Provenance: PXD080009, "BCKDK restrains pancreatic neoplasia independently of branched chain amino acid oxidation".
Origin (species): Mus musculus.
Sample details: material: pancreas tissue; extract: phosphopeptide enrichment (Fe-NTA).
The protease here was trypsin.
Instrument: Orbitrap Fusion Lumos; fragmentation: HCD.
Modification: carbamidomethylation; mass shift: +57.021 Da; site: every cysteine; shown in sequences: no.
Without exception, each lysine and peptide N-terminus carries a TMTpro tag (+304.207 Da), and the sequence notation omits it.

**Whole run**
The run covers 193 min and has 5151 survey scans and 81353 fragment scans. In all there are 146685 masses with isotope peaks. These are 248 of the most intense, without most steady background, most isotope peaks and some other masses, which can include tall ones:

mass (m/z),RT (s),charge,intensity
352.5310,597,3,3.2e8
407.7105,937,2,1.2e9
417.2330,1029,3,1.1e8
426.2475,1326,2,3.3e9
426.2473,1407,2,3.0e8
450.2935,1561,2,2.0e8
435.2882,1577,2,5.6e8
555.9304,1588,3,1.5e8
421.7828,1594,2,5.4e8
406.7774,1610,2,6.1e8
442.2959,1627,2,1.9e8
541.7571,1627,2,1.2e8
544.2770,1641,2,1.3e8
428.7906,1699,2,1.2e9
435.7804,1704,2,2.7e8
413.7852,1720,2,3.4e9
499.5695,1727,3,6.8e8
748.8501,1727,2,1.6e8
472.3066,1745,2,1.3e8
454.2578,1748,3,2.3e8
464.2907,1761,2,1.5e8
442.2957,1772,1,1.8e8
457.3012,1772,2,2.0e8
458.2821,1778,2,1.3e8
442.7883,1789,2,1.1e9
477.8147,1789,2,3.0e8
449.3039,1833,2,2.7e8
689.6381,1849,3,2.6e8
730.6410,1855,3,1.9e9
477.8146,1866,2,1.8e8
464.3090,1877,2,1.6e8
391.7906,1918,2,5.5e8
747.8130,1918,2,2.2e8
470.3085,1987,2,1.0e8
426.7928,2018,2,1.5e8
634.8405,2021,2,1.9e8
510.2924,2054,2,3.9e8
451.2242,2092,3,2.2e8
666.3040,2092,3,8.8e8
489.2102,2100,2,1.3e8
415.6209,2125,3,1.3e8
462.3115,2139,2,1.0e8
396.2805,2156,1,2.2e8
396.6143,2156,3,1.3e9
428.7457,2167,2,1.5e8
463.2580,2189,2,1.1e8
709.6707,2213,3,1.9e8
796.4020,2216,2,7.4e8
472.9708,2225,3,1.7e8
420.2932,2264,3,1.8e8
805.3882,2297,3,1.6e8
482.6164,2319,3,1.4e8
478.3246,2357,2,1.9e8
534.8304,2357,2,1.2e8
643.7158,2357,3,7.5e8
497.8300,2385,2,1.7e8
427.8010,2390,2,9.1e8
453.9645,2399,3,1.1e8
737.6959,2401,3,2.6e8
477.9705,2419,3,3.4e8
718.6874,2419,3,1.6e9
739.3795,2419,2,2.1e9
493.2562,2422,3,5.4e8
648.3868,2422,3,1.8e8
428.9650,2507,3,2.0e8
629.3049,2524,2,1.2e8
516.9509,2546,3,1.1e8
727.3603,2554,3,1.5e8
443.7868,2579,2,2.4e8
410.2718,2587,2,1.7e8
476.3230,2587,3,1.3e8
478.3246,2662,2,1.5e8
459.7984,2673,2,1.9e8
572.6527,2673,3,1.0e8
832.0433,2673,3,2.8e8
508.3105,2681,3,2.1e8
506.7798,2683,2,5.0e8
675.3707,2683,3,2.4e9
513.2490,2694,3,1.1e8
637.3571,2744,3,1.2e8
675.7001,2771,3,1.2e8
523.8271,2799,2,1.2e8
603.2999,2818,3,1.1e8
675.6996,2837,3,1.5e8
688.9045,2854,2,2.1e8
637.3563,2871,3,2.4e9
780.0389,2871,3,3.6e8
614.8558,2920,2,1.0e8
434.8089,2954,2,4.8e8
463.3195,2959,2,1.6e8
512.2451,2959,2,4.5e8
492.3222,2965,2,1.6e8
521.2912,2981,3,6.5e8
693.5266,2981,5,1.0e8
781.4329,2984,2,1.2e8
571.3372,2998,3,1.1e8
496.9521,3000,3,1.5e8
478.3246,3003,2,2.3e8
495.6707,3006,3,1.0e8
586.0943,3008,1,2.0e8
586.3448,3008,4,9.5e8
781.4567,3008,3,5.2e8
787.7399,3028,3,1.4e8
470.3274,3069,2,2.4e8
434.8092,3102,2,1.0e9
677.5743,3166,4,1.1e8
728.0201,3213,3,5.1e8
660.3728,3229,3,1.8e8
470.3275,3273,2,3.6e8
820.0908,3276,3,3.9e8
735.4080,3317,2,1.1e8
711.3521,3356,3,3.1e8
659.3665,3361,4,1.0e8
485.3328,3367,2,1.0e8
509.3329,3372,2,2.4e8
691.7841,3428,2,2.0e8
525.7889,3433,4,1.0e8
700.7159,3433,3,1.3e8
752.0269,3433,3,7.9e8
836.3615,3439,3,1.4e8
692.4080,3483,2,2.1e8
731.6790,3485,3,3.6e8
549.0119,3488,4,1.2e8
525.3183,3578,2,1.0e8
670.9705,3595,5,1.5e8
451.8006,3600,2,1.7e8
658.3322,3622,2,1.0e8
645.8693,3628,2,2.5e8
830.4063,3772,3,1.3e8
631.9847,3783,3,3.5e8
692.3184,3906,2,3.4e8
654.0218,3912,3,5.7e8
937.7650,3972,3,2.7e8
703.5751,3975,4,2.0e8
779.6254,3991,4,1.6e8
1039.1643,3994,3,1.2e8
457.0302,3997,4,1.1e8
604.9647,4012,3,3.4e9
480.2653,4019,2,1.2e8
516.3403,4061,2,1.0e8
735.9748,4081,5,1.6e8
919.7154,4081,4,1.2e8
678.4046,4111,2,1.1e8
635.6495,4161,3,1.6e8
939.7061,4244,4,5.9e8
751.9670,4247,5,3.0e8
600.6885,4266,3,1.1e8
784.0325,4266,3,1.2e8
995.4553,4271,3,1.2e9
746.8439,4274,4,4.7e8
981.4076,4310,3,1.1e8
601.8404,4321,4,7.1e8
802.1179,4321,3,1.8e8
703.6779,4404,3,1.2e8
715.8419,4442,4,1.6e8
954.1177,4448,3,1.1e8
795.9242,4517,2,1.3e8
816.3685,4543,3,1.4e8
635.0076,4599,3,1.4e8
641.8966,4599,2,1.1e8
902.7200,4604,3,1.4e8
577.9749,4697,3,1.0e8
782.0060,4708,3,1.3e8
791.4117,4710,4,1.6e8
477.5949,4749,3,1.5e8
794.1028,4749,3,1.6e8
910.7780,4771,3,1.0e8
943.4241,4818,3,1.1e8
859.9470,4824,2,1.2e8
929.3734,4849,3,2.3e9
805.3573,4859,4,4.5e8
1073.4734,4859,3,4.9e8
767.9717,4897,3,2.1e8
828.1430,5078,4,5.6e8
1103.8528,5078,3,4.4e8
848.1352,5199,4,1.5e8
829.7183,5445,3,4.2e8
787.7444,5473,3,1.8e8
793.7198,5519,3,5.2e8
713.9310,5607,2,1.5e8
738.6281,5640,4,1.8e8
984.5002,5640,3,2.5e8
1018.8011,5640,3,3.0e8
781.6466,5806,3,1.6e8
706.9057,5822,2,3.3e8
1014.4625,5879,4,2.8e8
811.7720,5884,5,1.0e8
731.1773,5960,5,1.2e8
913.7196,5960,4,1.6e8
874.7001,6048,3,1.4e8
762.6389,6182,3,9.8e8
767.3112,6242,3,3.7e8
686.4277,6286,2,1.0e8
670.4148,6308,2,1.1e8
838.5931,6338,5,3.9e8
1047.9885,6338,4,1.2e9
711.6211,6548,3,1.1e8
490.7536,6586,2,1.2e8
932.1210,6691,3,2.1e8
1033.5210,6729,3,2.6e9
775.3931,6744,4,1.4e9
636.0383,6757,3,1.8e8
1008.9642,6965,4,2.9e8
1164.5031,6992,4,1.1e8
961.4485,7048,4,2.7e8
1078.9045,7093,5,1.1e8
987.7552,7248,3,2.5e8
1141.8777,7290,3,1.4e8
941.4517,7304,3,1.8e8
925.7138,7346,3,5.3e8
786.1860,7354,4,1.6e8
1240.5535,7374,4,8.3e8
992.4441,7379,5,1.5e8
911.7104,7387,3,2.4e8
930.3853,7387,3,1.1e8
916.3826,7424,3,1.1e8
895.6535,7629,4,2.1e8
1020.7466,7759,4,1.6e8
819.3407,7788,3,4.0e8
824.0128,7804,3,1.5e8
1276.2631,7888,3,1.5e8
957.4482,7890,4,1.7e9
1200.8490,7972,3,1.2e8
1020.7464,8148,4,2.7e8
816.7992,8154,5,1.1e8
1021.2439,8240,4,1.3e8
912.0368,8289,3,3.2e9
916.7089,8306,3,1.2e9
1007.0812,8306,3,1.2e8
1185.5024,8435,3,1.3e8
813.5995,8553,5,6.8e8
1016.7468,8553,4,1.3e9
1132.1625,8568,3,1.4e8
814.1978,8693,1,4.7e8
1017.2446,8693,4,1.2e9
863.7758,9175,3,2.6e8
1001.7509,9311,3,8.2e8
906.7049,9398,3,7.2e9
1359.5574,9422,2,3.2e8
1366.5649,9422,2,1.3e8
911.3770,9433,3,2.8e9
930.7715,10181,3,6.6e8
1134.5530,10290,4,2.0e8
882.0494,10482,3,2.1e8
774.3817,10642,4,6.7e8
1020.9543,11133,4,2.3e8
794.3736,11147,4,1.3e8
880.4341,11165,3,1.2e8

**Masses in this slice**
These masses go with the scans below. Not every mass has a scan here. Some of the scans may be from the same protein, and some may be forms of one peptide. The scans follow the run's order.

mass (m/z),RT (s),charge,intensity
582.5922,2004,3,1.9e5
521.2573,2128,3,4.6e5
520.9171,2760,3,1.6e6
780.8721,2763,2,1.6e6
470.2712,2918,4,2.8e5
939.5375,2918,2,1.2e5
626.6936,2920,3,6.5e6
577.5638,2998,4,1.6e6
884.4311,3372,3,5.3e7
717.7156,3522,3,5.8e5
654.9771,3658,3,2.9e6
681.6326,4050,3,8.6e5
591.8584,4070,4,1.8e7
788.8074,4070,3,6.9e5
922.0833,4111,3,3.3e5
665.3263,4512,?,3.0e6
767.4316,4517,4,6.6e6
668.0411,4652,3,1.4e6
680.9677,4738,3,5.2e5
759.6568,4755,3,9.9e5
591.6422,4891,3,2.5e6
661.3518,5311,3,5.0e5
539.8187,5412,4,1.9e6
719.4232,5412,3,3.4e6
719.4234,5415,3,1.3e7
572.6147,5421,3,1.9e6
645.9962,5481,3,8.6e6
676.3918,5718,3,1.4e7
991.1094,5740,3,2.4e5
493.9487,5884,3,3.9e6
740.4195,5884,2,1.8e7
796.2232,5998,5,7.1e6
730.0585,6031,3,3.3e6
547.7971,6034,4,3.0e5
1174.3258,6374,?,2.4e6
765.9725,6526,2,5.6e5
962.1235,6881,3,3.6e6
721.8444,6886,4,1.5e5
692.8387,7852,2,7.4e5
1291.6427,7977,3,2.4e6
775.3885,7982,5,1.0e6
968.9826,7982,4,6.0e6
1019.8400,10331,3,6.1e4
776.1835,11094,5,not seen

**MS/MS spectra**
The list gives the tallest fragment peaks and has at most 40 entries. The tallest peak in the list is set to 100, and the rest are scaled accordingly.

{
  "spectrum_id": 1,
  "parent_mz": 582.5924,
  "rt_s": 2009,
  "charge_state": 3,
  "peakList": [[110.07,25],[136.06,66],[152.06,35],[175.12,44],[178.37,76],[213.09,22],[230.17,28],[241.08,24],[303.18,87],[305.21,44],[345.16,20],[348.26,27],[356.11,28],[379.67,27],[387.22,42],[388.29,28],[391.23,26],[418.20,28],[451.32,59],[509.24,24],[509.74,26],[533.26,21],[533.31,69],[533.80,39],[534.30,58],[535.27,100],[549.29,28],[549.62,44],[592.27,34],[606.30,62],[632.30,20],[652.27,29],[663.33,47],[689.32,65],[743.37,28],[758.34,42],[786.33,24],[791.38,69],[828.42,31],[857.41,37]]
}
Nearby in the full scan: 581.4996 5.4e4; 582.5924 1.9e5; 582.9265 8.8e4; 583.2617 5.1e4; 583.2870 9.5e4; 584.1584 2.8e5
Rank 1: DDAGQVS[Phospho]PSSDQR
Probability: 99%
Other candidates: nothing close
Ion assignments:
- y1, 175.12
- y2, 303.18
- y3, 418.20
- y5, 592.27
- y6, 689.32
- y6^2, 345.16
- b2, 535.27
- b3, 606.30
- b4, 663.33
- b5, 791.38
- y7-H3PO4, 758.34
- y7-H3PO4^2, 379.67
- y8-H3PO4, 857.41
- tag ion, 305.21

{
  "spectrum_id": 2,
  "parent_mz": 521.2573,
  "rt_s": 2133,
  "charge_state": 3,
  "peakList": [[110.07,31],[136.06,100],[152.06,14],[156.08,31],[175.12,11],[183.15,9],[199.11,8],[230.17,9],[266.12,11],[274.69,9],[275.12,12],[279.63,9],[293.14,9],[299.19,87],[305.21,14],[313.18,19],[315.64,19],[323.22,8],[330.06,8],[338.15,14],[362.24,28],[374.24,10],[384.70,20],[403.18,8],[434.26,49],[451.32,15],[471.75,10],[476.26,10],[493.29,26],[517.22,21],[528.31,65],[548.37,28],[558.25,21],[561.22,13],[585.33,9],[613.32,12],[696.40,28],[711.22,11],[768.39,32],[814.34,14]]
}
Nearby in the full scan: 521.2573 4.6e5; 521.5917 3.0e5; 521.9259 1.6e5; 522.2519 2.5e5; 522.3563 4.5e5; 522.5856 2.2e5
Rank 1: GPS[Phospho]PAPLHQHH
Probability: 99%
Other candidates: nothing close
Ion assignments:
- y1, 156.08
- y2, 293.14
- y4, 558.25
- y4^2, 279.63
- y6, 768.39
- y6^2, 384.70
- b1, 362.24
- y2-H2O, 275.12
- y3-H2O, 403.18
- b3-H3PO4, 528.31
- b5-H3PO4, 696.40
- internal PLHQ, 476.26
- internal PLHQH, 613.32
- immonium H, 110.07
- tag ion, 305.21

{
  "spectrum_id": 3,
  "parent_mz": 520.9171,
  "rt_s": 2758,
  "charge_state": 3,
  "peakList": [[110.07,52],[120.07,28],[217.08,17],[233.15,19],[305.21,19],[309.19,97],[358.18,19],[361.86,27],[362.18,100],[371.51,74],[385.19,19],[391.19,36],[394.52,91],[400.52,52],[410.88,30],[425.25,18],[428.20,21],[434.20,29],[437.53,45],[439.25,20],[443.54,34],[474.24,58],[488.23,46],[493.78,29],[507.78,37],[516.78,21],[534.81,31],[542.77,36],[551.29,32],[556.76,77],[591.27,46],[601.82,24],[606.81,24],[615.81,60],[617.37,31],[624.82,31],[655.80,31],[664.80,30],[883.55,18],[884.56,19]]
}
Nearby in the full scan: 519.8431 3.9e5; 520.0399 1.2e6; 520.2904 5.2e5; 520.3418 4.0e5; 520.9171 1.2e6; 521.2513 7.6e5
Rank 1: RSS[Phospho]PYHSELT
Probability: 85%
Other candidates: RS[Phospho]SPYHSELT - 10%
The doubt is over which residue is modified.
Ion assignments for the first candidate:
- y1, 120.07
- y2, 233.15
- b3^2, 358.18
- b5^2, 488.23
- b6^2, 556.76
- b8^2, 664.80
- b3-H3PO4, 617.37
- b3-H3PO4^2, 309.19
- b5-H3PO4^2, 439.25
- b6-H3PO4^2, 507.78
- b7-H3PO4^2, 551.29
- b7-H2O^2, 591.27
- b8-H3PO4^2, 615.81
- b8-H2O^2, 655.80
- internal SE, 217.08
- immonium H, 110.07
- tag ion, 305.21

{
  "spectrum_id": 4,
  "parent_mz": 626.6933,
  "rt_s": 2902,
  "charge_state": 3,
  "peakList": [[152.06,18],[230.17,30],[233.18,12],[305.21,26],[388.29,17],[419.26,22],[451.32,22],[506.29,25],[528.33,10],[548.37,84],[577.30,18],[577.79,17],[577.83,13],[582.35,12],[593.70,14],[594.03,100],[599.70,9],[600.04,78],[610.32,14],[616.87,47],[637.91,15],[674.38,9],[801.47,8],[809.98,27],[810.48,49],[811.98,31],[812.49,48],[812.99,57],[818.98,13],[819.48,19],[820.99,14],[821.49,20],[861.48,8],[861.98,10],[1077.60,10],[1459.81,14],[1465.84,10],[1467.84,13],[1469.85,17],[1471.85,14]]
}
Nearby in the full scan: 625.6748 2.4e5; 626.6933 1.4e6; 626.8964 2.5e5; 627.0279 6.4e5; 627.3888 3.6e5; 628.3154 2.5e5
Rank 1: NSPAGKS[Phospho]PK
Probability: 99%
Other candidates: nothing close
Ion assignments:
- y1, 451.32
- y2, 548.37
- y8, 1459.81
- b1, 419.26
- b2, 506.29
- b4, 674.38
- b6^2, 582.35
- y7-H3PO4^2, 637.91
- b7-H3PO4^2, 616.87
- precursor-H3PO4^3, 594.03
- tag ion, 305.21

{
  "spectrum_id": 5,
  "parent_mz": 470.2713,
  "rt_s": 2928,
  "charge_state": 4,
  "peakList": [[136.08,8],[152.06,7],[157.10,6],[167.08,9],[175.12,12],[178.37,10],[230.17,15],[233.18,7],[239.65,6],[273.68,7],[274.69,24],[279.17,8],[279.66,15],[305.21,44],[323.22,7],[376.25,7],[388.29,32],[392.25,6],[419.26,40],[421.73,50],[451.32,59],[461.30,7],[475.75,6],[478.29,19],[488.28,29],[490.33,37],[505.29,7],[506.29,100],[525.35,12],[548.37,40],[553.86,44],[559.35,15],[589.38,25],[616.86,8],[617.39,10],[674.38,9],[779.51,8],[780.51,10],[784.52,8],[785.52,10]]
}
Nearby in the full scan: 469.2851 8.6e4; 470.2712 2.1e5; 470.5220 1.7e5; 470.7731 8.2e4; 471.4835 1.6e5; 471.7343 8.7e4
Same neutral mass as scan 4, at another charge and at about the same time. Shared peaks include that scan's b1, b2, b4, y1 and y2.
Rank 1: NSPAGKS[Phospho]PK
Probability: 99%
Other candidates: nothing close
Ion assignments:
- y1, 451.32
- y2, 548.37
- y2^2, 274.69
- b1, 419.26
- b2, 506.29
- b4, 674.38
- y3-H3PO4, 617.39
- y4-H3PO4^2, 525.35
- y5-H3PO4^2, 553.86
- y6-H3PO4^2, 589.38
- b2-H2O, 488.28
- b7-H3PO4^2, 616.86
- a2, 478.29
- internal GK, 490.33
- tag ion, 305.21

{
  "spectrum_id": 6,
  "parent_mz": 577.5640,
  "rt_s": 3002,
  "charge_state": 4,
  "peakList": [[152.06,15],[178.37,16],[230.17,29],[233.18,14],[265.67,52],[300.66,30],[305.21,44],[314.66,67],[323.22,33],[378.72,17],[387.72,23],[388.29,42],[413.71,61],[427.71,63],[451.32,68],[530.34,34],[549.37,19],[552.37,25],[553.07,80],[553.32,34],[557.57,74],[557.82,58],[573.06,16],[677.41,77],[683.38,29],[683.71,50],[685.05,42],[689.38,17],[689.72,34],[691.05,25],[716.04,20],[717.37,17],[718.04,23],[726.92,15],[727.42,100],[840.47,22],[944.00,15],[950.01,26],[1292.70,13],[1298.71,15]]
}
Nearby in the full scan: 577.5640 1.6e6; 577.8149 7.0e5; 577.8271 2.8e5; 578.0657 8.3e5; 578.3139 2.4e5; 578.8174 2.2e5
Rank 1: RS[Phospho]PEPCSKPEK
Probability: 90%
Other candidates: nothing close
Ion assignments:
- y1, 451.32
- y3, 677.41
- y7^2, 727.42
- y9^2, 840.47
- b2^2, 314.66
- b4^2, 427.71
- b2-H3PO4, 530.34
- b2-H3PO4^2, 265.67
- b4-H3PO4^2, 378.72
- precursor-H3PO4^4, 553.07
- precursor-H2O^4, 573.06
- tag ion, 305.21
- precursor-H3PO4^4 13C, 553.32

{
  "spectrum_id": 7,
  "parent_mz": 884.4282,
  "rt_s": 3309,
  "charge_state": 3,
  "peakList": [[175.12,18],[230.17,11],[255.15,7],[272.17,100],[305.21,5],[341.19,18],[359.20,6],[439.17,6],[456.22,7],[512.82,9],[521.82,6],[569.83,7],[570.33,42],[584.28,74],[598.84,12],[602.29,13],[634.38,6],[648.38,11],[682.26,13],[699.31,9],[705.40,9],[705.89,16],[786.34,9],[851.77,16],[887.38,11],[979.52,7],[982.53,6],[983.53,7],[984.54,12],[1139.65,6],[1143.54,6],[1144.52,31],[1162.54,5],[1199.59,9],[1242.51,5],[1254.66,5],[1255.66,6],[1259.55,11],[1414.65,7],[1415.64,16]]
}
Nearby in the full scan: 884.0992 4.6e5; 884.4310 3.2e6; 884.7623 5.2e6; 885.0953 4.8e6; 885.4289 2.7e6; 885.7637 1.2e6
Rank 1: MEAAGDPY[Phospho]QASLQPRRHSPR
Probability: 25%
Other candidates: KEASDGTDKAPT[Phospho]DS[Phospho]R isolated at M+1 - 10%
Ion assignments for the first candidate:
- y1, 175.12
- y2, 272.17
- y3, 359.20
- y2-NH3, 255.15
- y3-H2O, 341.19
- precursor-H3PO4^3, 851.77
- tag ion, 305.21

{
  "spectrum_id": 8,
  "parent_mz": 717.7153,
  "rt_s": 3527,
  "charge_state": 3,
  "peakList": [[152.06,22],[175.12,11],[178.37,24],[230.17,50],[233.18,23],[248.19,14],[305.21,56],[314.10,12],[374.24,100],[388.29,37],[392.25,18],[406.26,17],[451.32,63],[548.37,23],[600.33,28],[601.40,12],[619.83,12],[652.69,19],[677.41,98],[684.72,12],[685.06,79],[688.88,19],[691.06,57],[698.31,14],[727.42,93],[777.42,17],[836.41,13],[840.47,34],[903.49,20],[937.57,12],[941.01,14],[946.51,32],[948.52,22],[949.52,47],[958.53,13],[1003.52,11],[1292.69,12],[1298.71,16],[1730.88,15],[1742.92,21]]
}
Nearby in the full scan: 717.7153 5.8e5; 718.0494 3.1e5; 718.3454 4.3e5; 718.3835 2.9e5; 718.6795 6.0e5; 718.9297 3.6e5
Relative to scan 6, this peptide measures about 156.10 Da lighter. Recurring here: that scan's y1, y3, y7^2 and y9^2.
Rank 1: S[Phospho]PEPCSKPEK
Probability: 90%
Other candidates: nothing close
Ion assignments:
- y1, 451.32
- y3, 677.41
- y7^2, 727.42
- y9^2, 840.47
- b3, 698.31
- b3-H3PO4, 600.33
- b7-H3PO4^2, 688.88
- precursor-H3PO4^3, 685.06
- internal PCSK, 777.42
- internal PEPCSK, 1003.52
- tag ion, 305.21

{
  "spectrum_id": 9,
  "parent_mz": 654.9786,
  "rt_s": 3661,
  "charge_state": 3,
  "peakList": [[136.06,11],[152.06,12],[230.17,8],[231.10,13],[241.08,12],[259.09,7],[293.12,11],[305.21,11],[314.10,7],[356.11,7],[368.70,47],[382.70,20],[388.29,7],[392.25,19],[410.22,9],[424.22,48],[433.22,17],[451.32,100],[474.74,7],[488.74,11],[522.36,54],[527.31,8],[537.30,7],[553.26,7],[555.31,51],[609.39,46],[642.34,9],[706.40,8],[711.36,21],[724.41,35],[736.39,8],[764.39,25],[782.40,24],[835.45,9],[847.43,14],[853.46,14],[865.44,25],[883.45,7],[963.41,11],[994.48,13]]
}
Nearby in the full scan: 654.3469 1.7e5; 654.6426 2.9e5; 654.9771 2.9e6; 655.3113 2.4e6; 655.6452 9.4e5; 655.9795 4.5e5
Rank 1: SYSS[Phospho]ATEEDSAK
Probability: 95%
Other candidates: nothing close
Ion assignments:
- y1, 451.32
- y2, 522.36
- y3, 609.39
- y4, 724.41
- y5, 853.46
- b1, 392.25
- b2, 555.31
- b3, 642.34
- y4-H2O, 706.40
- y5-H2O, 835.45
- b2-H2O, 537.30
- b4-H3PO4, 711.36
- b5-H3PO4, 782.40
- b6-H3PO4, 883.45
- b6-H2O, 963.41
- a2, 527.31
- internal TE, 231.10
- internal EE-H2O, 241.08
- internal EE, 259.09
- tag ion, 305.21

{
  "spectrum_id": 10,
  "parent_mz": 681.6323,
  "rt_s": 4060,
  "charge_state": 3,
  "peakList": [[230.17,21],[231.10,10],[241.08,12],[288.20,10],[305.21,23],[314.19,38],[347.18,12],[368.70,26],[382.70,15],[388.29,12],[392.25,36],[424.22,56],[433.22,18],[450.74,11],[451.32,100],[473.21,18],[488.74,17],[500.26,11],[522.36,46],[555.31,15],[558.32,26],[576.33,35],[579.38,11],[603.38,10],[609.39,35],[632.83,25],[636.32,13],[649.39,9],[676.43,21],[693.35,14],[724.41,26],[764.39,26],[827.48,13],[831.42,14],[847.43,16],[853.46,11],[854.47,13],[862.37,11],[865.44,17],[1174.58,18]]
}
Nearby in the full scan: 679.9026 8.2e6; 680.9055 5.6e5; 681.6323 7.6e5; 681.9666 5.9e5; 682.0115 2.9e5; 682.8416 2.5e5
Against scan 9, the neutral mass is about 79.96 Da heavier. Recurring here: that scan's b1, b2, y1, y2, y3, y4 and y5.
Rank 1: SYS[Phospho]S[Phospho]ATEEDSAK
Probability: 60%
Other candidates: SYS[Phospho]SAT[Phospho]EEDSAK - 20%; SYSS[Phospho]AT[Phospho]EEDSAK - 15%
The doubt is over which residue is modified.
Ion assignments for the first candidate:
- y1, 451.32
- y2, 522.36
- y3, 609.39
- y4, 724.41
- y5, 853.46
- b1, 392.25
- b2, 555.31
- b5-H3PO4, 862.37
- tag ion, 305.21

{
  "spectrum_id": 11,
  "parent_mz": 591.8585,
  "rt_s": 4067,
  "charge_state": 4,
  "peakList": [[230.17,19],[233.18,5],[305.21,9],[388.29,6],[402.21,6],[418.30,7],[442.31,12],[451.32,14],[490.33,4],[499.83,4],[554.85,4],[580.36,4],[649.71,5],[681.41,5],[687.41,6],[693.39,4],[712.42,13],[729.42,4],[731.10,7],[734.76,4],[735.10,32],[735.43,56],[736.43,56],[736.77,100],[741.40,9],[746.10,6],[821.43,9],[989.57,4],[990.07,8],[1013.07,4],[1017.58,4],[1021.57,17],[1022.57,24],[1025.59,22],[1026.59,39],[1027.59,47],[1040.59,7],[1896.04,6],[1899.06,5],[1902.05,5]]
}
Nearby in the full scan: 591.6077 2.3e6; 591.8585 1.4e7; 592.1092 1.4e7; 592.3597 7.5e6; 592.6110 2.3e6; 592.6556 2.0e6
Rank 1: LKEEEEDKK
Probability: 90%
Other candidates: nothing close
Ion assignments:
- y1, 451.32
- y2^2, 442.31
- y3^2, 499.83
- y6^2, 693.39
- y8^3, 649.71
- b1, 418.30
- b3^2, 490.33
- b4^2, 554.85
- b7^2, 741.40
- tag ion, 305.21

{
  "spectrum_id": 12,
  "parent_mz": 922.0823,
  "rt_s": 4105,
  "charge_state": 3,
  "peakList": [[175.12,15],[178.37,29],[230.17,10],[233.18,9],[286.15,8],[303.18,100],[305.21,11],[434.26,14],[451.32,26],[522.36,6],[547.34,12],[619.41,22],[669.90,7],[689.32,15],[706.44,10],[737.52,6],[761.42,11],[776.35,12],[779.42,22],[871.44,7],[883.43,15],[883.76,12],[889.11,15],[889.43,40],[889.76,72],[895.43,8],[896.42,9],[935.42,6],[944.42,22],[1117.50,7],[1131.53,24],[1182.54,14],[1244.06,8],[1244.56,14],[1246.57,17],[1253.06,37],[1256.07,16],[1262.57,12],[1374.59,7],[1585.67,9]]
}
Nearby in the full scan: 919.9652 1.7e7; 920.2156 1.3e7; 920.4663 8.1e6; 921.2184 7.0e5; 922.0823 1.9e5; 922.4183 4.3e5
Compared with scan 1, this peptide measures about 1018.47 Da heavier. The peaks in common include that scan's y1, y2 and y6.
Rank 1: ELYS[Phospho]PSGERDDAGQVSPSSDQR
Probability: 90%
Other candidates: nothing close
Ion assignments:
- y1, 175.12
- y2, 303.18
- y6, 689.32
- y7, 776.35
- y11, 1131.53
- y12, 1246.57
- y18^2, 944.42
- b1, 434.26
- b2, 547.34
- y2-NH3, 286.15
- y18-H2O^2, 935.42
- b4-H3PO4, 779.42
- b14-H3PO4^2, 896.42
- b20-H3PO4^2, 1182.54
- precursor-H3PO4^3, 889.43
- tag ion, 305.21
- precursor-H3PO4^3 13C, 889.76

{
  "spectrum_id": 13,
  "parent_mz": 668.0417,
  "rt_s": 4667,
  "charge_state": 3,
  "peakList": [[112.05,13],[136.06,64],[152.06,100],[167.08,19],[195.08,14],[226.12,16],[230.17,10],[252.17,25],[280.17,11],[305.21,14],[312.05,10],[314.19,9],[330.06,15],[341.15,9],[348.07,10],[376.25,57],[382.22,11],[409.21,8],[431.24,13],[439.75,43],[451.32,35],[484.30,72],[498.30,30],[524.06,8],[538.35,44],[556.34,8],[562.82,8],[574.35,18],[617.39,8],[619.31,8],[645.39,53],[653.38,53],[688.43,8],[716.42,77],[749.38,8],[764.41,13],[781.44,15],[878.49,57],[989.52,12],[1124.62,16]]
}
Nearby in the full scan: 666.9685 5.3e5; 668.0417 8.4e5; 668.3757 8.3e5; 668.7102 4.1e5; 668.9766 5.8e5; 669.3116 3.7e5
Rank 1: AHFPNPRPDTNK
Probability: 90%
Other candidates: nothing close
Ion assignments:
- y1, 451.32
- y4, 781.44
- y5, 878.49
- y5^2, 439.75
- b1, 376.25
- b7, 1124.62
- b7^2, 562.82
- y4-NH3, 764.41
- y4-H2O^2, 382.22
- y5-NH3^2, 431.24
- tag ion, 305.21

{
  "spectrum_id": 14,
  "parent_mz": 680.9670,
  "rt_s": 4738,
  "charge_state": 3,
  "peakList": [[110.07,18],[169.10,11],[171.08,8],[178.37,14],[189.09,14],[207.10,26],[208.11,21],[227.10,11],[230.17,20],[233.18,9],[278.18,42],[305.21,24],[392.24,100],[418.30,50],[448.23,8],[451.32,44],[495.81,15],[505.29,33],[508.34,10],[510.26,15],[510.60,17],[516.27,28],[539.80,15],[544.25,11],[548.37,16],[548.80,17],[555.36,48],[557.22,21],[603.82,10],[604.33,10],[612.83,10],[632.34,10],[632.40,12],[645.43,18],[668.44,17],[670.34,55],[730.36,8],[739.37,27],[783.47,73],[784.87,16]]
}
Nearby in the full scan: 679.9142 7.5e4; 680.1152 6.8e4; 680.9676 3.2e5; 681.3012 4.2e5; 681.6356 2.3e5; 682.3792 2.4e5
Rank 1: IHIDPESQDCS[Phospho]PATS
Probability: 98%
Other candidates: nothing close
Ion assignments:
- y2, 207.10
- b1, 418.30
- b2, 555.36
- b2^2, 278.18
- b3, 668.44
- b4, 783.47
- b4^2, 392.24
- b6^2, 505.29
- b7^2, 548.80
- b8^2, 612.83
- b9^2, 670.34
- y2-H2O, 189.09
- b7-H2O^2, 539.80
- b8-H2O^2, 603.82
- b11-H3PO4^2, 784.87
- internal PA, 169.10
- internal PE, 227.10
- internal PESQD, 557.22
- immonium H, 110.07
- tag ion, 305.21
- b8-H2O^2 13C, 604.33

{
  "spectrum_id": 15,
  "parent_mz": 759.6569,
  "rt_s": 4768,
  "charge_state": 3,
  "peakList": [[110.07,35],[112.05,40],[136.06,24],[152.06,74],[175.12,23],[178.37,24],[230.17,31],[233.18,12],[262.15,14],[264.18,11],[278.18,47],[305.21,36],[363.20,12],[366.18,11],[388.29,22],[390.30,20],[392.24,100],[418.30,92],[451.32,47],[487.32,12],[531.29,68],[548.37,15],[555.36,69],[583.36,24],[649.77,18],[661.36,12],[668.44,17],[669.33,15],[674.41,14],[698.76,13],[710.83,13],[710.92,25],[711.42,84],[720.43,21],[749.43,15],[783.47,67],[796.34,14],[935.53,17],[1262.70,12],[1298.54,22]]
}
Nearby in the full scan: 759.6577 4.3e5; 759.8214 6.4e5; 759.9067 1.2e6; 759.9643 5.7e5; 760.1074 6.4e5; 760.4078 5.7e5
Compared with scan 14, the neutral mass is about 236.07 Da heavier. Recurring here: that scan's b1, b2, b2^2, b3, b4 and b4^2.
Rank 1: IHIDPES[Phospho]QDCS[Phospho]PATSR
Probability: 99%
Other candidates: nothing close
Ion assignments:
- y1, 175.12
- y2, 262.15
- y3, 363.20
- y5, 531.29
- b1, 418.30
- b2, 555.36
- b2^2, 278.18
- b3, 668.44
- b4, 783.47
- b4^2, 392.24
- y12-H3PO4^2, 698.76
- a1, 390.30
- internal HID, 366.18
- immonium H, 110.07
- tag ion, 305.21

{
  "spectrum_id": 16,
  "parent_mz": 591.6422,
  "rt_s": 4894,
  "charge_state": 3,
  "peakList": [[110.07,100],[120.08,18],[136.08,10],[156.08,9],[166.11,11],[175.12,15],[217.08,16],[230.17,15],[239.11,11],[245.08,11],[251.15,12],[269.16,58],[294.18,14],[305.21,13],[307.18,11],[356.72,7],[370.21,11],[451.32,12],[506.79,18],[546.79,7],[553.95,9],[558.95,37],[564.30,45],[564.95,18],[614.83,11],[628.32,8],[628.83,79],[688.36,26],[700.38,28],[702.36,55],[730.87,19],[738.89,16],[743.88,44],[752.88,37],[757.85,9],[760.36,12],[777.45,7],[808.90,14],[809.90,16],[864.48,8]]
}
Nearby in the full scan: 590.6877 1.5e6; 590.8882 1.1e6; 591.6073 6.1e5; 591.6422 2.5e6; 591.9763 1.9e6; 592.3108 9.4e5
Rank 1: CKDDEFTHL
Probability: 98%
Other candidates: nothing close
Ion assignments:
- y2, 269.16
- y3, 370.21
- b3^2, 506.79
- b4^2, 564.30
- b5^2, 628.83
- b6^2, 702.36
- b7^2, 752.88
- y2-H2O, 251.15
- b7-H2O^2, 743.88
- internal DE-CO, 217.08
- internal TH, 239.11
- internal DE, 245.08
- immonium H, 110.07
- immonium F, 120.08
- tag ion, 305.21

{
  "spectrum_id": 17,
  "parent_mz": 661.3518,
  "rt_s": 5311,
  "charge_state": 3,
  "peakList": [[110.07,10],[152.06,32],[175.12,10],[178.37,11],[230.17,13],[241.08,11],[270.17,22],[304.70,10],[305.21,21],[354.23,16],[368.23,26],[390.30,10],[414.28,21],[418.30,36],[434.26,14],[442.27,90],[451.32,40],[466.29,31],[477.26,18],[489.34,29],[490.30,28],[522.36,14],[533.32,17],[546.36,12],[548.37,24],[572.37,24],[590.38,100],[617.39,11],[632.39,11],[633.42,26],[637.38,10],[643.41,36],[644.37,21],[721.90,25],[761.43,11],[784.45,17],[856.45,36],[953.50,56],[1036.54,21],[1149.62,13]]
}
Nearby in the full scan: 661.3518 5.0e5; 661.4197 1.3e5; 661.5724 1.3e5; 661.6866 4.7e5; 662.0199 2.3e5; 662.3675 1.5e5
Rank 1: HPPVLT[Phospho]PPDQEVIR
Probability: 99%
Other candidates: nothing close
Ion assignments:
- y1, 175.12
- y5, 644.37
- y7, 856.45
- y8, 953.50
- y8^2, 477.26
- b1, 442.27
- b2^2, 270.17
- b4^2, 368.23
- y9-H3PO4, 1036.54
- y10-H3PO4, 1149.62
- y13-H3PO4^2, 721.90
- b6-H3PO4^2, 466.29
- a1, 414.28
- immonium H, 110.07
- tag ion, 305.21

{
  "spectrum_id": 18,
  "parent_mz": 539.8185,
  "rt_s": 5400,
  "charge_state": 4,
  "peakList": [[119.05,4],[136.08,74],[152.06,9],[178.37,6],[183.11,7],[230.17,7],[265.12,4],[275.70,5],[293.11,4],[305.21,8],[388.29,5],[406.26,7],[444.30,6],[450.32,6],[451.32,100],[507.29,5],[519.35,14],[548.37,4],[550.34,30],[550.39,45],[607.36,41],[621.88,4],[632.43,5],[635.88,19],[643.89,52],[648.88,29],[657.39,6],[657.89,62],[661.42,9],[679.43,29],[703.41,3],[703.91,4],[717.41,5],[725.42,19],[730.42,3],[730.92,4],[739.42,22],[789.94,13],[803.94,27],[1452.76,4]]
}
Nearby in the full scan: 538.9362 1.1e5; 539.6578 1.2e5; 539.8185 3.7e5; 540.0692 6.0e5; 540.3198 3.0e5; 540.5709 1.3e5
Rank 1: TLIVRPDNTYEVK
Probability: 99%
Other candidates: nothing close
Ion assignments:
- y1, 451.32
- y2, 550.39
- y2^2, 275.70
- y3, 679.43
- b1, 406.26
- b2, 519.35
- b3, 632.43
- b5^2, 444.30
- b7^2, 550.34
- b8^2, 607.36
- b9^2, 657.89
- b10^2, 739.42
- b11^2, 803.94
- y3-H2O, 661.42
- b9-H2O^2, 648.88
- b10-H2O^2, 730.42
- internal TY, 265.12
- internal YE, 293.11
- immonium Y, 136.08
- tag ion, 305.21
- b10-H2O^2 13C, 730.92

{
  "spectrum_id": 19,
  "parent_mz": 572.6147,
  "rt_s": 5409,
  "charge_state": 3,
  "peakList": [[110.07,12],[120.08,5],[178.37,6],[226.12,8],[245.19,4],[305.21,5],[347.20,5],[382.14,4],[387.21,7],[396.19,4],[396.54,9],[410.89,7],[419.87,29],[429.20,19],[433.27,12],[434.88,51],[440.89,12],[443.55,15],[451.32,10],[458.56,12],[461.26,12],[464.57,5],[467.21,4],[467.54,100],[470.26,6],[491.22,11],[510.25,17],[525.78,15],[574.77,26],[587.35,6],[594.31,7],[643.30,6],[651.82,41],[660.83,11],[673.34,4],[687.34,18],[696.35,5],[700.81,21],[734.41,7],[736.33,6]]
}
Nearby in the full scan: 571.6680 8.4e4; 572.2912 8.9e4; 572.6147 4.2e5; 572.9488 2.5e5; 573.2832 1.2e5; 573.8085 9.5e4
Rank 1: YRS[Phospho]IDEHDAII
Probability: 99%
Other candidates: nothing close
Ion assignments:
- y2, 245.19
- b3^2, 396.19
- b5^2, 510.25
- b6^2, 574.77
- b7^2, 643.30
- b8^2, 700.81
- b9^2, 736.33
- b3-H3PO4^2, 347.20
- b5-H3PO4^2, 461.26
- b6-H3PO4^2, 525.78
- b7-H3PO4^2, 594.31
- b8-H3PO4^2, 651.82
- b9-H3PO4^2, 687.34
- internal DEH, 382.14
- immonium H, 110.07
- tag ion, 305.21

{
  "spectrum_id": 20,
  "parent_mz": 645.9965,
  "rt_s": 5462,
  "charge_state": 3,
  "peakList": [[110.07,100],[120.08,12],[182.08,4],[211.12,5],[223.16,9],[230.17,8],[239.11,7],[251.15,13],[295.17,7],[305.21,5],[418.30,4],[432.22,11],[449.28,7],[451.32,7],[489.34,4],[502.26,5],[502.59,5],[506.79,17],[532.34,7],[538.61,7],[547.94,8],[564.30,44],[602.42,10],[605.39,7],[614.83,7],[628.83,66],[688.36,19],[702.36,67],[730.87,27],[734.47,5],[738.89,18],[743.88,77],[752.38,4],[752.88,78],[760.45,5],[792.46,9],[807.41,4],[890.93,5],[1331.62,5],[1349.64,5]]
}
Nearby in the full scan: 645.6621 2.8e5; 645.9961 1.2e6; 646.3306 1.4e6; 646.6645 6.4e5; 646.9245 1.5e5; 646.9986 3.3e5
Relative to scan 16, the neutral mass is about 163.06 Da heavier. The peaks in common include that scan's b3^2, b4^2, b5^2, b6^2 and b7^2. Shifted by that mass: that scan's y2 to 432.22 (y3 here).
Rank 1: CKDDEFTHLY
Probability: 99%
Other candidates: nothing close
Ion assignments:
- y1, 182.08
- y2, 295.17
- y3, 432.22
- b2^2, 449.28
- b3^2, 506.79
- b4^2, 564.30
- b5^2, 628.83
- b6^2, 702.36
- b7^2, 752.88
- b7-H2O^2, 743.88
- internal TH-CO, 211.12
- internal HL-CO, 223.16
- internal TH, 239.11
- internal HL, 251.15
- immonium H, 110.07
- immonium F, 120.08
- tag ion, 305.21

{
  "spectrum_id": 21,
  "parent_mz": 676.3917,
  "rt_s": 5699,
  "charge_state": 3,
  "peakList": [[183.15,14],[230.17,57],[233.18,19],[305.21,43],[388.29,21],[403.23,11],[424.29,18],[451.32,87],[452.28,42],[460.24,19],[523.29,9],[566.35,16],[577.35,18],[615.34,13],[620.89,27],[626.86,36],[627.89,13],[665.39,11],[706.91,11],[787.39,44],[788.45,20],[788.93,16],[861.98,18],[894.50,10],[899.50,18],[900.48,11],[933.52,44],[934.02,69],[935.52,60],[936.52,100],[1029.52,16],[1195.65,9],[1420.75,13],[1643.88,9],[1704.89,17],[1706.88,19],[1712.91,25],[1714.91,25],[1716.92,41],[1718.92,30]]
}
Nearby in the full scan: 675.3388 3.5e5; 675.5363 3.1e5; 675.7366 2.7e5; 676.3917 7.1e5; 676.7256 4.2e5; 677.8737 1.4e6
Rank 1: FYGDLEKDK
Probability: 99%
Other candidates: nothing close
Ion assignments:
- y1, 451.32
- y2, 566.35
- y5^2, 620.89
- y7^2, 706.91
- y8^2, 788.45
- b1, 452.28
- b2, 615.34
- b4, 787.39
- b5, 900.48
- b6, 1029.52
- b8^2, 788.93
- a1, 424.29
- tag ion, 305.21

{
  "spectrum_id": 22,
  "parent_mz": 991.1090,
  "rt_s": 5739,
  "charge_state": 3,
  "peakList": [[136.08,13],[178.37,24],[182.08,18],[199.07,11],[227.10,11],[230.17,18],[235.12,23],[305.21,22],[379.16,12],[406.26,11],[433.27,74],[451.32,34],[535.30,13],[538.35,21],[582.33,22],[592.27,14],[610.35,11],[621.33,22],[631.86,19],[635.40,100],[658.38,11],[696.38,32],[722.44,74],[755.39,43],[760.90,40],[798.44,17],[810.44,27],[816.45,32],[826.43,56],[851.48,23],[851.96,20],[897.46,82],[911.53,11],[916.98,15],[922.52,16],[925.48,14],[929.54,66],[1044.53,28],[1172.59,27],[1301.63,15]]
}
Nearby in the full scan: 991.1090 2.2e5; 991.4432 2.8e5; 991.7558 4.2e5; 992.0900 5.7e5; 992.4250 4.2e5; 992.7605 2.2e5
Rank 1: QPQGTIPHVEEVTEAGDS[Phospho]EGEQSY
Probability: 40%
Other candidates: QPQGTIPHVEEVTEAGDSEGEQS[Phospho]Y - 35%; QPQGTIPHVEEVT[Phospho]EAGDSEGEQSY - 10%
The doubt is over which residue is modified.
Ion assignments for the first candidate:
- y1, 182.08
- b1, 433.27
- b3, 658.38
- b5, 816.45
- b6, 929.54
- b8^2, 582.33
- b9^2, 631.86
- b10^2, 696.38
- b11^2, 760.90
- b12^2, 810.44
- b14^2, 925.48
- y3-H2O, 379.16
- b5-H2O, 798.44
- b6-H2O, 911.53
- b13-H2O^2, 851.96
- b14-NH3^2, 916.98
- internal PHVEE, 592.27
- immonium Y, 136.08
- tag ion, 305.21

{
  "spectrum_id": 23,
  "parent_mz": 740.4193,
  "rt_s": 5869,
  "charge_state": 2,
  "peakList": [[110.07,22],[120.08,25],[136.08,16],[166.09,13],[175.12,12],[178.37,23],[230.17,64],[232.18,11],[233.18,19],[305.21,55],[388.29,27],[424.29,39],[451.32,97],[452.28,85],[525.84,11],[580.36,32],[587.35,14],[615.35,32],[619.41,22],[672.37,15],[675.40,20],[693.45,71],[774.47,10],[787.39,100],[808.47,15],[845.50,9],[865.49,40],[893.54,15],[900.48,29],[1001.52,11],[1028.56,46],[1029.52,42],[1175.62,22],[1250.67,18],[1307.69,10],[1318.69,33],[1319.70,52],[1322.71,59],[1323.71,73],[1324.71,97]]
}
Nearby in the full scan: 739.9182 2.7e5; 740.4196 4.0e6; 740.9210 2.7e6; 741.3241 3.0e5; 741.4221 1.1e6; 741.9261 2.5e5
Against scan 21, this peptide measures about 547.33 Da lighter. The peaks in common include scan 21's b1, b2, b4, b5, b6 and y1.
Rank 1: FYGDLEK
Probability: 99%
Other candidates: nothing close
Ion assignments:
- y1, 451.32
- y2, 580.36
- y3, 693.45
- y4, 808.47
- y5, 865.49
- y6, 1028.56
- b1, 452.28
- b2, 615.35
- b3, 672.37
- b4, 787.39
- b5, 900.48
- b6, 1029.52
- a1, 424.29
- a2, 587.35
- a6, 1001.52
- immonium F, 120.08
- immonium Y, 136.08
- tag ion, 305.21

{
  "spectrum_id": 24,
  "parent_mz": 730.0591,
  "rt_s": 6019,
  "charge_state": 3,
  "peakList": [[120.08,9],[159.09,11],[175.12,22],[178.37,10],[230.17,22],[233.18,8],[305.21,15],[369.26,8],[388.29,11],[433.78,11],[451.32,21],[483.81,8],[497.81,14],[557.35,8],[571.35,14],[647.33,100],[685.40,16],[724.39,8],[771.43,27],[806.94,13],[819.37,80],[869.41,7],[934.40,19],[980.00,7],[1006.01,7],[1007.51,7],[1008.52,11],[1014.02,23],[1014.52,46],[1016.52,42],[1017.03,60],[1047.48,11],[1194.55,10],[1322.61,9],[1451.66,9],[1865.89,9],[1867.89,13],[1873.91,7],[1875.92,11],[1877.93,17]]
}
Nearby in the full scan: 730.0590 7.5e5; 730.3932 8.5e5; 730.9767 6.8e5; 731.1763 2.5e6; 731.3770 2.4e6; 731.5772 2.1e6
Rank 1: KEQFLDGDAWTNR
Probability: 99%
Other candidates: nothing close
Ion assignments:
- y1, 175.12
- y5, 647.33
- y7, 819.37
- y8, 934.40
- y9, 1047.48
- y10, 1194.55
- y11, 1322.61
- y12, 1451.66
- b1^2, 369.26
- b2^2, 433.78
- b3^2, 497.81
- b4^2, 571.35
- b6^2, 685.40
- b8^2, 771.43
- b9^2, 806.94
- precursor-NH3^3, 724.39
- immonium F, 120.08
- immonium W, 159.09
- tag ion, 305.21

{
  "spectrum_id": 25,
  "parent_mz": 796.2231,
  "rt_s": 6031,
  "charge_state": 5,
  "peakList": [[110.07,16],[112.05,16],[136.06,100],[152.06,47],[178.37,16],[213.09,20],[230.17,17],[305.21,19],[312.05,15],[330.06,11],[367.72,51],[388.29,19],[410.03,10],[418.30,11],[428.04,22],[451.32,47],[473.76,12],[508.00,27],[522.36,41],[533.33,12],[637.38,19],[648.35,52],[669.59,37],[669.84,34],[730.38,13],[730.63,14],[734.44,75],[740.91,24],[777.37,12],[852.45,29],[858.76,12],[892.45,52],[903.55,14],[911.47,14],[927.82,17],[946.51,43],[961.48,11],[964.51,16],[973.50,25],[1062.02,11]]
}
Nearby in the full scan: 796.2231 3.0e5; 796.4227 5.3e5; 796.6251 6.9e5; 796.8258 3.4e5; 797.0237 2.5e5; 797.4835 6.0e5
Rank 1: IDDPTDSKPEDWDKPEHIPDPDAK
Probability: 99%
Other candidates: nothing close
Ion assignments:
- y1, 451.32
- y2, 522.36
- y3, 637.38
- y4, 734.44
- y4^2, 367.72
- y6, 946.51
- y6^2, 473.76
- b1, 418.30
- b2, 533.33
- b3, 648.35
- b6, 961.48
- b8^2, 740.91
- b11^2, 911.47
- b13^2, 1062.02
- b14^3, 852.45
- b16^3, 927.82
- b17^3, 973.50
- internal DP, 213.09
- immonium H, 110.07
- tag ion, 305.21

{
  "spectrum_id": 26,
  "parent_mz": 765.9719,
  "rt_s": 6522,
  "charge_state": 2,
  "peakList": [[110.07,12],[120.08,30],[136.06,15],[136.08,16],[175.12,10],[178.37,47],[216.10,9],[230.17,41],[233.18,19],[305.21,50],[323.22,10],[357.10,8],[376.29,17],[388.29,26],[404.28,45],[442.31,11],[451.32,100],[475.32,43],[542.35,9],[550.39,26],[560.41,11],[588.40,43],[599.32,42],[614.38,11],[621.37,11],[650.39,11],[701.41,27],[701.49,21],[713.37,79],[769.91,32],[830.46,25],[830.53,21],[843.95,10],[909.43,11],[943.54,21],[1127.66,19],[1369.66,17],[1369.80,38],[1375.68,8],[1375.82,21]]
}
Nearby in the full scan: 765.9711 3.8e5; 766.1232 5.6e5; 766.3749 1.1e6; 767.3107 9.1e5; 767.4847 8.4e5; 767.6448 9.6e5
Rank 1: VAIIESYK
Probability: 99%
Other candidates: nothing close
Ion assignments:
- y1, 451.32
- y2, 614.38
- y3, 701.41
- y4, 830.46
- y5, 943.54
- y7, 1127.66
- b1, 404.28
- b2, 475.32
- b3, 588.40
- b4, 701.49
- b5, 830.53
- a1, 376.29
- a3, 560.41
- immonium Y, 136.08
- tag ion, 305.21

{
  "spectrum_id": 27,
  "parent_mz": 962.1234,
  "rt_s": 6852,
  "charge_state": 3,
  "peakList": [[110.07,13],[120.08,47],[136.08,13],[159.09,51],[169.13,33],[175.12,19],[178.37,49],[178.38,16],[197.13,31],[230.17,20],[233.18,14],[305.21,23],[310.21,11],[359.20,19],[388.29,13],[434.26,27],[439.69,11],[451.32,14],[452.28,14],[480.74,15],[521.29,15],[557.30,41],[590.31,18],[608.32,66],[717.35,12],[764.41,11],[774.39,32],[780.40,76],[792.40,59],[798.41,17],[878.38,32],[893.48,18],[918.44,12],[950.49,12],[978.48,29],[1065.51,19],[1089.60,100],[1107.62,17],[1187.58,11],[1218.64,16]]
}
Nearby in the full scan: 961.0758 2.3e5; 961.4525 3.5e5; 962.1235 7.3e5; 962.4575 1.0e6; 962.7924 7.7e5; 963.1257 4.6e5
Rank 1: ESSPSWSTDSSLEPVLPGS[Phospho]PTPSR
Probability: 99%
Other candidates: nothing close
Ion assignments:
- y1, 175.12
- y3, 359.20
- y5, 557.30
- y8, 878.38
- y8^2, 439.69
- y11, 1187.58
- b1, 434.26
- b2, 521.29
- b3, 608.32
- b5, 792.40
- b6, 978.48
- b7, 1065.51
- y8-H3PO4, 780.40
- y9-H3PO4, 893.48
- y11-H3PO4, 1089.60
- y12-H3PO4, 1218.64
- b3-H2O, 590.31
- b5-H2O, 774.39
- a5, 764.41
- a6, 950.49
- internal PV-CO, 169.13
- internal PV, 197.13
- internal PVL, 310.21
- immonium W, 159.09
- tag ion, 305.21

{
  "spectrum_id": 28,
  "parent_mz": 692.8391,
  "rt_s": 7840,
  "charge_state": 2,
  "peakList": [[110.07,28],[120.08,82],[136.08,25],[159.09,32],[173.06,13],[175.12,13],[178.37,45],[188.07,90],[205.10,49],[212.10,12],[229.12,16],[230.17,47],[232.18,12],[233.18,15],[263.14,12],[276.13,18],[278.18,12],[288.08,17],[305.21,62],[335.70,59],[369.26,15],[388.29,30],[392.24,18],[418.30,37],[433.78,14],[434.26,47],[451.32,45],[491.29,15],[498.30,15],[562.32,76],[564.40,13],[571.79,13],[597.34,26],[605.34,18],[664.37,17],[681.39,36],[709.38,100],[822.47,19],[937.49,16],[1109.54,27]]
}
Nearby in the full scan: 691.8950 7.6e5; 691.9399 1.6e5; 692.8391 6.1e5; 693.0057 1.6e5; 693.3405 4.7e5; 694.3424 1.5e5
Rank 1: EQFLDGDAW
Probability: 99%
Other candidates: nothing close
Ion assignments:
- y1, 205.10
- y2, 276.13
- b1, 434.26
- b2, 562.32
- b3, 709.38
- b4, 822.47
- b5, 937.49
- b7, 1109.54
- a3, 681.39
- internal DG, 173.06
- internal LD, 229.12
- internal DGD, 288.08
- immonium F, 120.08
- immonium W, 159.09
- tag ion, 305.21

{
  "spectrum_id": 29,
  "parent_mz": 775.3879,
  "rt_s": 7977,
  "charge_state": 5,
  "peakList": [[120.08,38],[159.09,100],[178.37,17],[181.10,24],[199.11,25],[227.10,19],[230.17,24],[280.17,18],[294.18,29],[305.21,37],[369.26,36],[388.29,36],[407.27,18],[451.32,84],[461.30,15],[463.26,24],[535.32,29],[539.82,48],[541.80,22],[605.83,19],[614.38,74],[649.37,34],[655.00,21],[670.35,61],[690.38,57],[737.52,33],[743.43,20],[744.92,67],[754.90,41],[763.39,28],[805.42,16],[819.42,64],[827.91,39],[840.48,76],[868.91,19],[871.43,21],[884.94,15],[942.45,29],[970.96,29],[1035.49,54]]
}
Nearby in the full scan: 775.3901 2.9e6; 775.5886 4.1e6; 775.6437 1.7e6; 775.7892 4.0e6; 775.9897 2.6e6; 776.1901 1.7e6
Rank 1: KPEDWDEEMDGEWEPPVIQNPEYK
Probability: 99%
Other candidates: nothing close
Ion assignments:
- y1, 451.32
- y2, 614.38
- y3, 743.43
- y4, 840.48
- y10^2, 744.92
- b1, 737.52
- b1^2, 369.26
- b4^2, 539.82
- b6^2, 690.38
- b7^2, 754.90
- b8^2, 819.42
- b9^2, 884.94
- b10^2, 942.45
- b11^2, 970.96
- b12^2, 1035.49
- internal PE-CO, 199.11
- internal PE, 227.10
- internal PPV, 294.18
- internal PPVI, 407.27
- internal PPVIQ, 535.32
- internal PPVIQN, 649.37
- immonium W, 159.09
- tag ion, 305.21

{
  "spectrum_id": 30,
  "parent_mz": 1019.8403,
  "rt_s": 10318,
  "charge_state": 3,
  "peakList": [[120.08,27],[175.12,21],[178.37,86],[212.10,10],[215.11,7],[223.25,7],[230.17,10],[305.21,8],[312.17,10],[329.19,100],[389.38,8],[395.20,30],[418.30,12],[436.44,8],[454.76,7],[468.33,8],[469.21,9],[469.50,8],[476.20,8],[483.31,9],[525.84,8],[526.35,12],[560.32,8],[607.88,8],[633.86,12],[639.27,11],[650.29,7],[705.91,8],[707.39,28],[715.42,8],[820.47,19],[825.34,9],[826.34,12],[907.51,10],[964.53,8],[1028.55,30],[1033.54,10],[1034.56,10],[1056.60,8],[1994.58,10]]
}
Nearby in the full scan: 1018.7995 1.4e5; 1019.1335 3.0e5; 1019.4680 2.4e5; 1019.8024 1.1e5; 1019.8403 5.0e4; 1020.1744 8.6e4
Rank 1: LSSDLSGS[Phospho]INDLNTLDPNLLFDPGR
Probability: 75%
Other candidates: LSSDLSGSINDLNT[Phospho]LDPNLLFDPGR - 15%
The doubt is over which residue is modified.
Ion assignments for the first candidate:
- y1, 175.12
- y3, 329.19
- y9, 1028.55
- b1, 418.30
- b4, 707.39
- b5, 820.47
- b6, 907.51
- b7, 964.53
- y2-NH3, 215.11
- y3-NH3, 312.17
- b8-H3PO4, 1033.54
- internal PN, 212.10
- immonium F, 120.08
- tag ion, 305.21

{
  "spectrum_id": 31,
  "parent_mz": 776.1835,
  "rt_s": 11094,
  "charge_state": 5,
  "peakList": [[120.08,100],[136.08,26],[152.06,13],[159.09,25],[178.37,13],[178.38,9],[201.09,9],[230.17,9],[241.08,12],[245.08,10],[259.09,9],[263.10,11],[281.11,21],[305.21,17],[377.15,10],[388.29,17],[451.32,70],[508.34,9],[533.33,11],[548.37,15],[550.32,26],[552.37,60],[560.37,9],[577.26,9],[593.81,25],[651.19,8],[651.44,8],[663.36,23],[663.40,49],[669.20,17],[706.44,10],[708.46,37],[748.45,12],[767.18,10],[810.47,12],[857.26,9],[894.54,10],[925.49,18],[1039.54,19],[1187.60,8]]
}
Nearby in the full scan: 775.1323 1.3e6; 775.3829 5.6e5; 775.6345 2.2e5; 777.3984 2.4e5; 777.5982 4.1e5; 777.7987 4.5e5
Rank 1: SGTIFDNFLITNDEAYAEEFGNETWGVTK
Probability: 90%
Other candidates: nothing close
Ion assignments:
- y1, 451.32
- y2, 552.37
- y3, 651.44
- y4, 708.46
- y5, 894.54
- b3, 550.32
- b4, 663.40
- b5, 810.47
- b6, 925.49
- b7, 1039.54
- internal EA, 201.09
- internal EE-H2O, 241.08
- internal DE, 245.08
- internal EE, 259.09
- internal FD, 263.10
- internal FDN, 377.15
- immonium F, 120.08
- immonium Y, 136.08
- immonium W, 159.09
- tag ion, 305.21

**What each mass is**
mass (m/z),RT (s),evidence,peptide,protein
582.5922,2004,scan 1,DDAGQVS[Phospho]PSSDQR,Synm
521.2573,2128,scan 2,GPS[Phospho]PAPLHQHH,Limd1
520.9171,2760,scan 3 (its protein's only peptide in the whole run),RSS[Phospho]PYHSELT (site uncertain),Srek1ip1 (rests on one peptide)
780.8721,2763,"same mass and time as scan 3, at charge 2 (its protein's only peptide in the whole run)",RSS[Phospho]PYHSELT (site uncertain),Srek1ip1 (rests on one peptide)
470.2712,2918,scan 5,NSPAGKS[Phospho]PK,Rrp15
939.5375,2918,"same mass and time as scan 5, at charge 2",NSPAGKS[Phospho]PK,Rrp15
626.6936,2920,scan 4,NSPAGKS[Phospho]PK,Rrp15
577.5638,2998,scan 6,RS[Phospho]PEPCSKPEK,Mllt1
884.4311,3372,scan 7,MEAAGDPY[Phospho]QASLQPRRHSPR (only a guess),-
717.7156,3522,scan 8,S[Phospho]PEPCSKPEK,Mllt1
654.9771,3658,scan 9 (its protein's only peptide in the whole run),SYSS[Phospho]ATEEDSAK,Srek1ip1 (rests on one peptide)
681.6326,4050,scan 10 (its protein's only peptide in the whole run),SYS[Phospho]S[Phospho]ATEEDSAK (site uncertain),Srek1ip1 (rests on one peptide)
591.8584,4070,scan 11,LKEEEEDKK,Calr
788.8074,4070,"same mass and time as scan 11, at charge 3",LKEEEEDKK,Calr
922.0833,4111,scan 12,ELYS[Phospho]PSGERDDAGQVSPSSDQR,Synm
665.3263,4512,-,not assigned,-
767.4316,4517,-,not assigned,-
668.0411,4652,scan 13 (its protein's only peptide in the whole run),AHFPNPRPDTNK,Cep85 (rests on one peptide)
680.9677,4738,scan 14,IHIDPESQDCS[Phospho]PATS,Pdlim4
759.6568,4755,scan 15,IHIDPES[Phospho]QDCS[Phospho]PATSR,Pdlim4
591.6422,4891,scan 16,CKDDEFTHL,Calr
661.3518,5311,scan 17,HPPVLT[Phospho]PPDQEVIR,Prkcb
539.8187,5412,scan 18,TLIVRPDNTYEVK,Calr
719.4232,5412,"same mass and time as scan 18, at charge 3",TLIVRPDNTYEVK,Calr
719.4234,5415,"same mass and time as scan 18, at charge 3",TLIVRPDNTYEVK,Calr
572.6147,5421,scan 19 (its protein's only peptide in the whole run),YRS[Phospho]IDEHDAII,Tmem123 (rests on one peptide)
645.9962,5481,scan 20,CKDDEFTHLY,Calr
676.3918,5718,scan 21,FYGDLEKDK,Calr
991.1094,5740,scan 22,QPQGTIPHVEEVTEAGDS[Phospho]EGEQSY (site uncertain),Synm
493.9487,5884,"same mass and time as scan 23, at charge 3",FYGDLEK,Calr
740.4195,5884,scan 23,FYGDLEK,Calr
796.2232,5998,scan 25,IDDPTDSKPEDWDKPEHIPDPDAK,Calr
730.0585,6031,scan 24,KEQFLDGDAWTNR,Calr
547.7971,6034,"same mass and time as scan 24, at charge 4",KEQFLDGDAWTNR,Calr
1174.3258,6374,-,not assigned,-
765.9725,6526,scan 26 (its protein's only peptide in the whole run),VAIIESYK,Cd36 (rests on one peptide)
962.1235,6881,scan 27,ESSPSWSTDSSLEPVLPGS[Phospho]PTPSR,Limd1
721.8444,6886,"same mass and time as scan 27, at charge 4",ESSPSWSTDSSLEPVLPGS[Phospho]PTPSR,Limd1
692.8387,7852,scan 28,EQFLDGDAW,Calr
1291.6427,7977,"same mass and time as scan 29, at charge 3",KPEDWDEEMDGEWEPPVIQNPEYK,Calr
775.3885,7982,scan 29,KPEDWDEEMDGEWEPPVIQNPEYK,Calr
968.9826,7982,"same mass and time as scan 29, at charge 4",KPEDWDEEMDGEWEPPVIQNPEYK,Calr
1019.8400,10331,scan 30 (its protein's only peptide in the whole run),LSSDLSGS[Phospho]INDLNTLDPNLLFDPGR (site uncertain),Rfx7 (rests on one peptide)
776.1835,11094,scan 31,SGTIFDNFLITNDEAYAEEFGNETWGVTK,Calr

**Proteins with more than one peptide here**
- Scans 1, 12 and 22: 3 peptides of Synemin (Synm, Q70IV5). These scans cover residues 807-830 and 1072-1093 of its 1561 residues.
- Scans 2 and 27: 2 peptides of LIM domain-containing protein 1 (Limd1, Q9QXD8). These scans cover residues 395-418 and 657-667 of its 668 residues.
- Scans 3, 9 and 10: 2 peptides of Protein SREK1IP1 (Srek1ip1, Q4V9W2). These scans cover residues 94-105 and 142-151 of its 153 residues.
- Scans 6 and 8: 2 peptides of Btk-PH-domain binding protein (Mllt1, Q9ERL0). These scans cover residues 462-472 of its 547 residues.
- Scans 11, 16, 18, 20, 21, 23, 24, 25, 28, 29 and 31: 11 peptides of Calreticulin (Calr, P14211). These scans cover residues 24-36, 56-64, 163-185, 225-272, 323-351 and 367-375 of its 416 residues.
- Scans 14 and 15: 2 peptides of PDZ and LIM domain protein 4 (Pdlim4, P70271). These scans cover residues 101-116 of its 330 residues.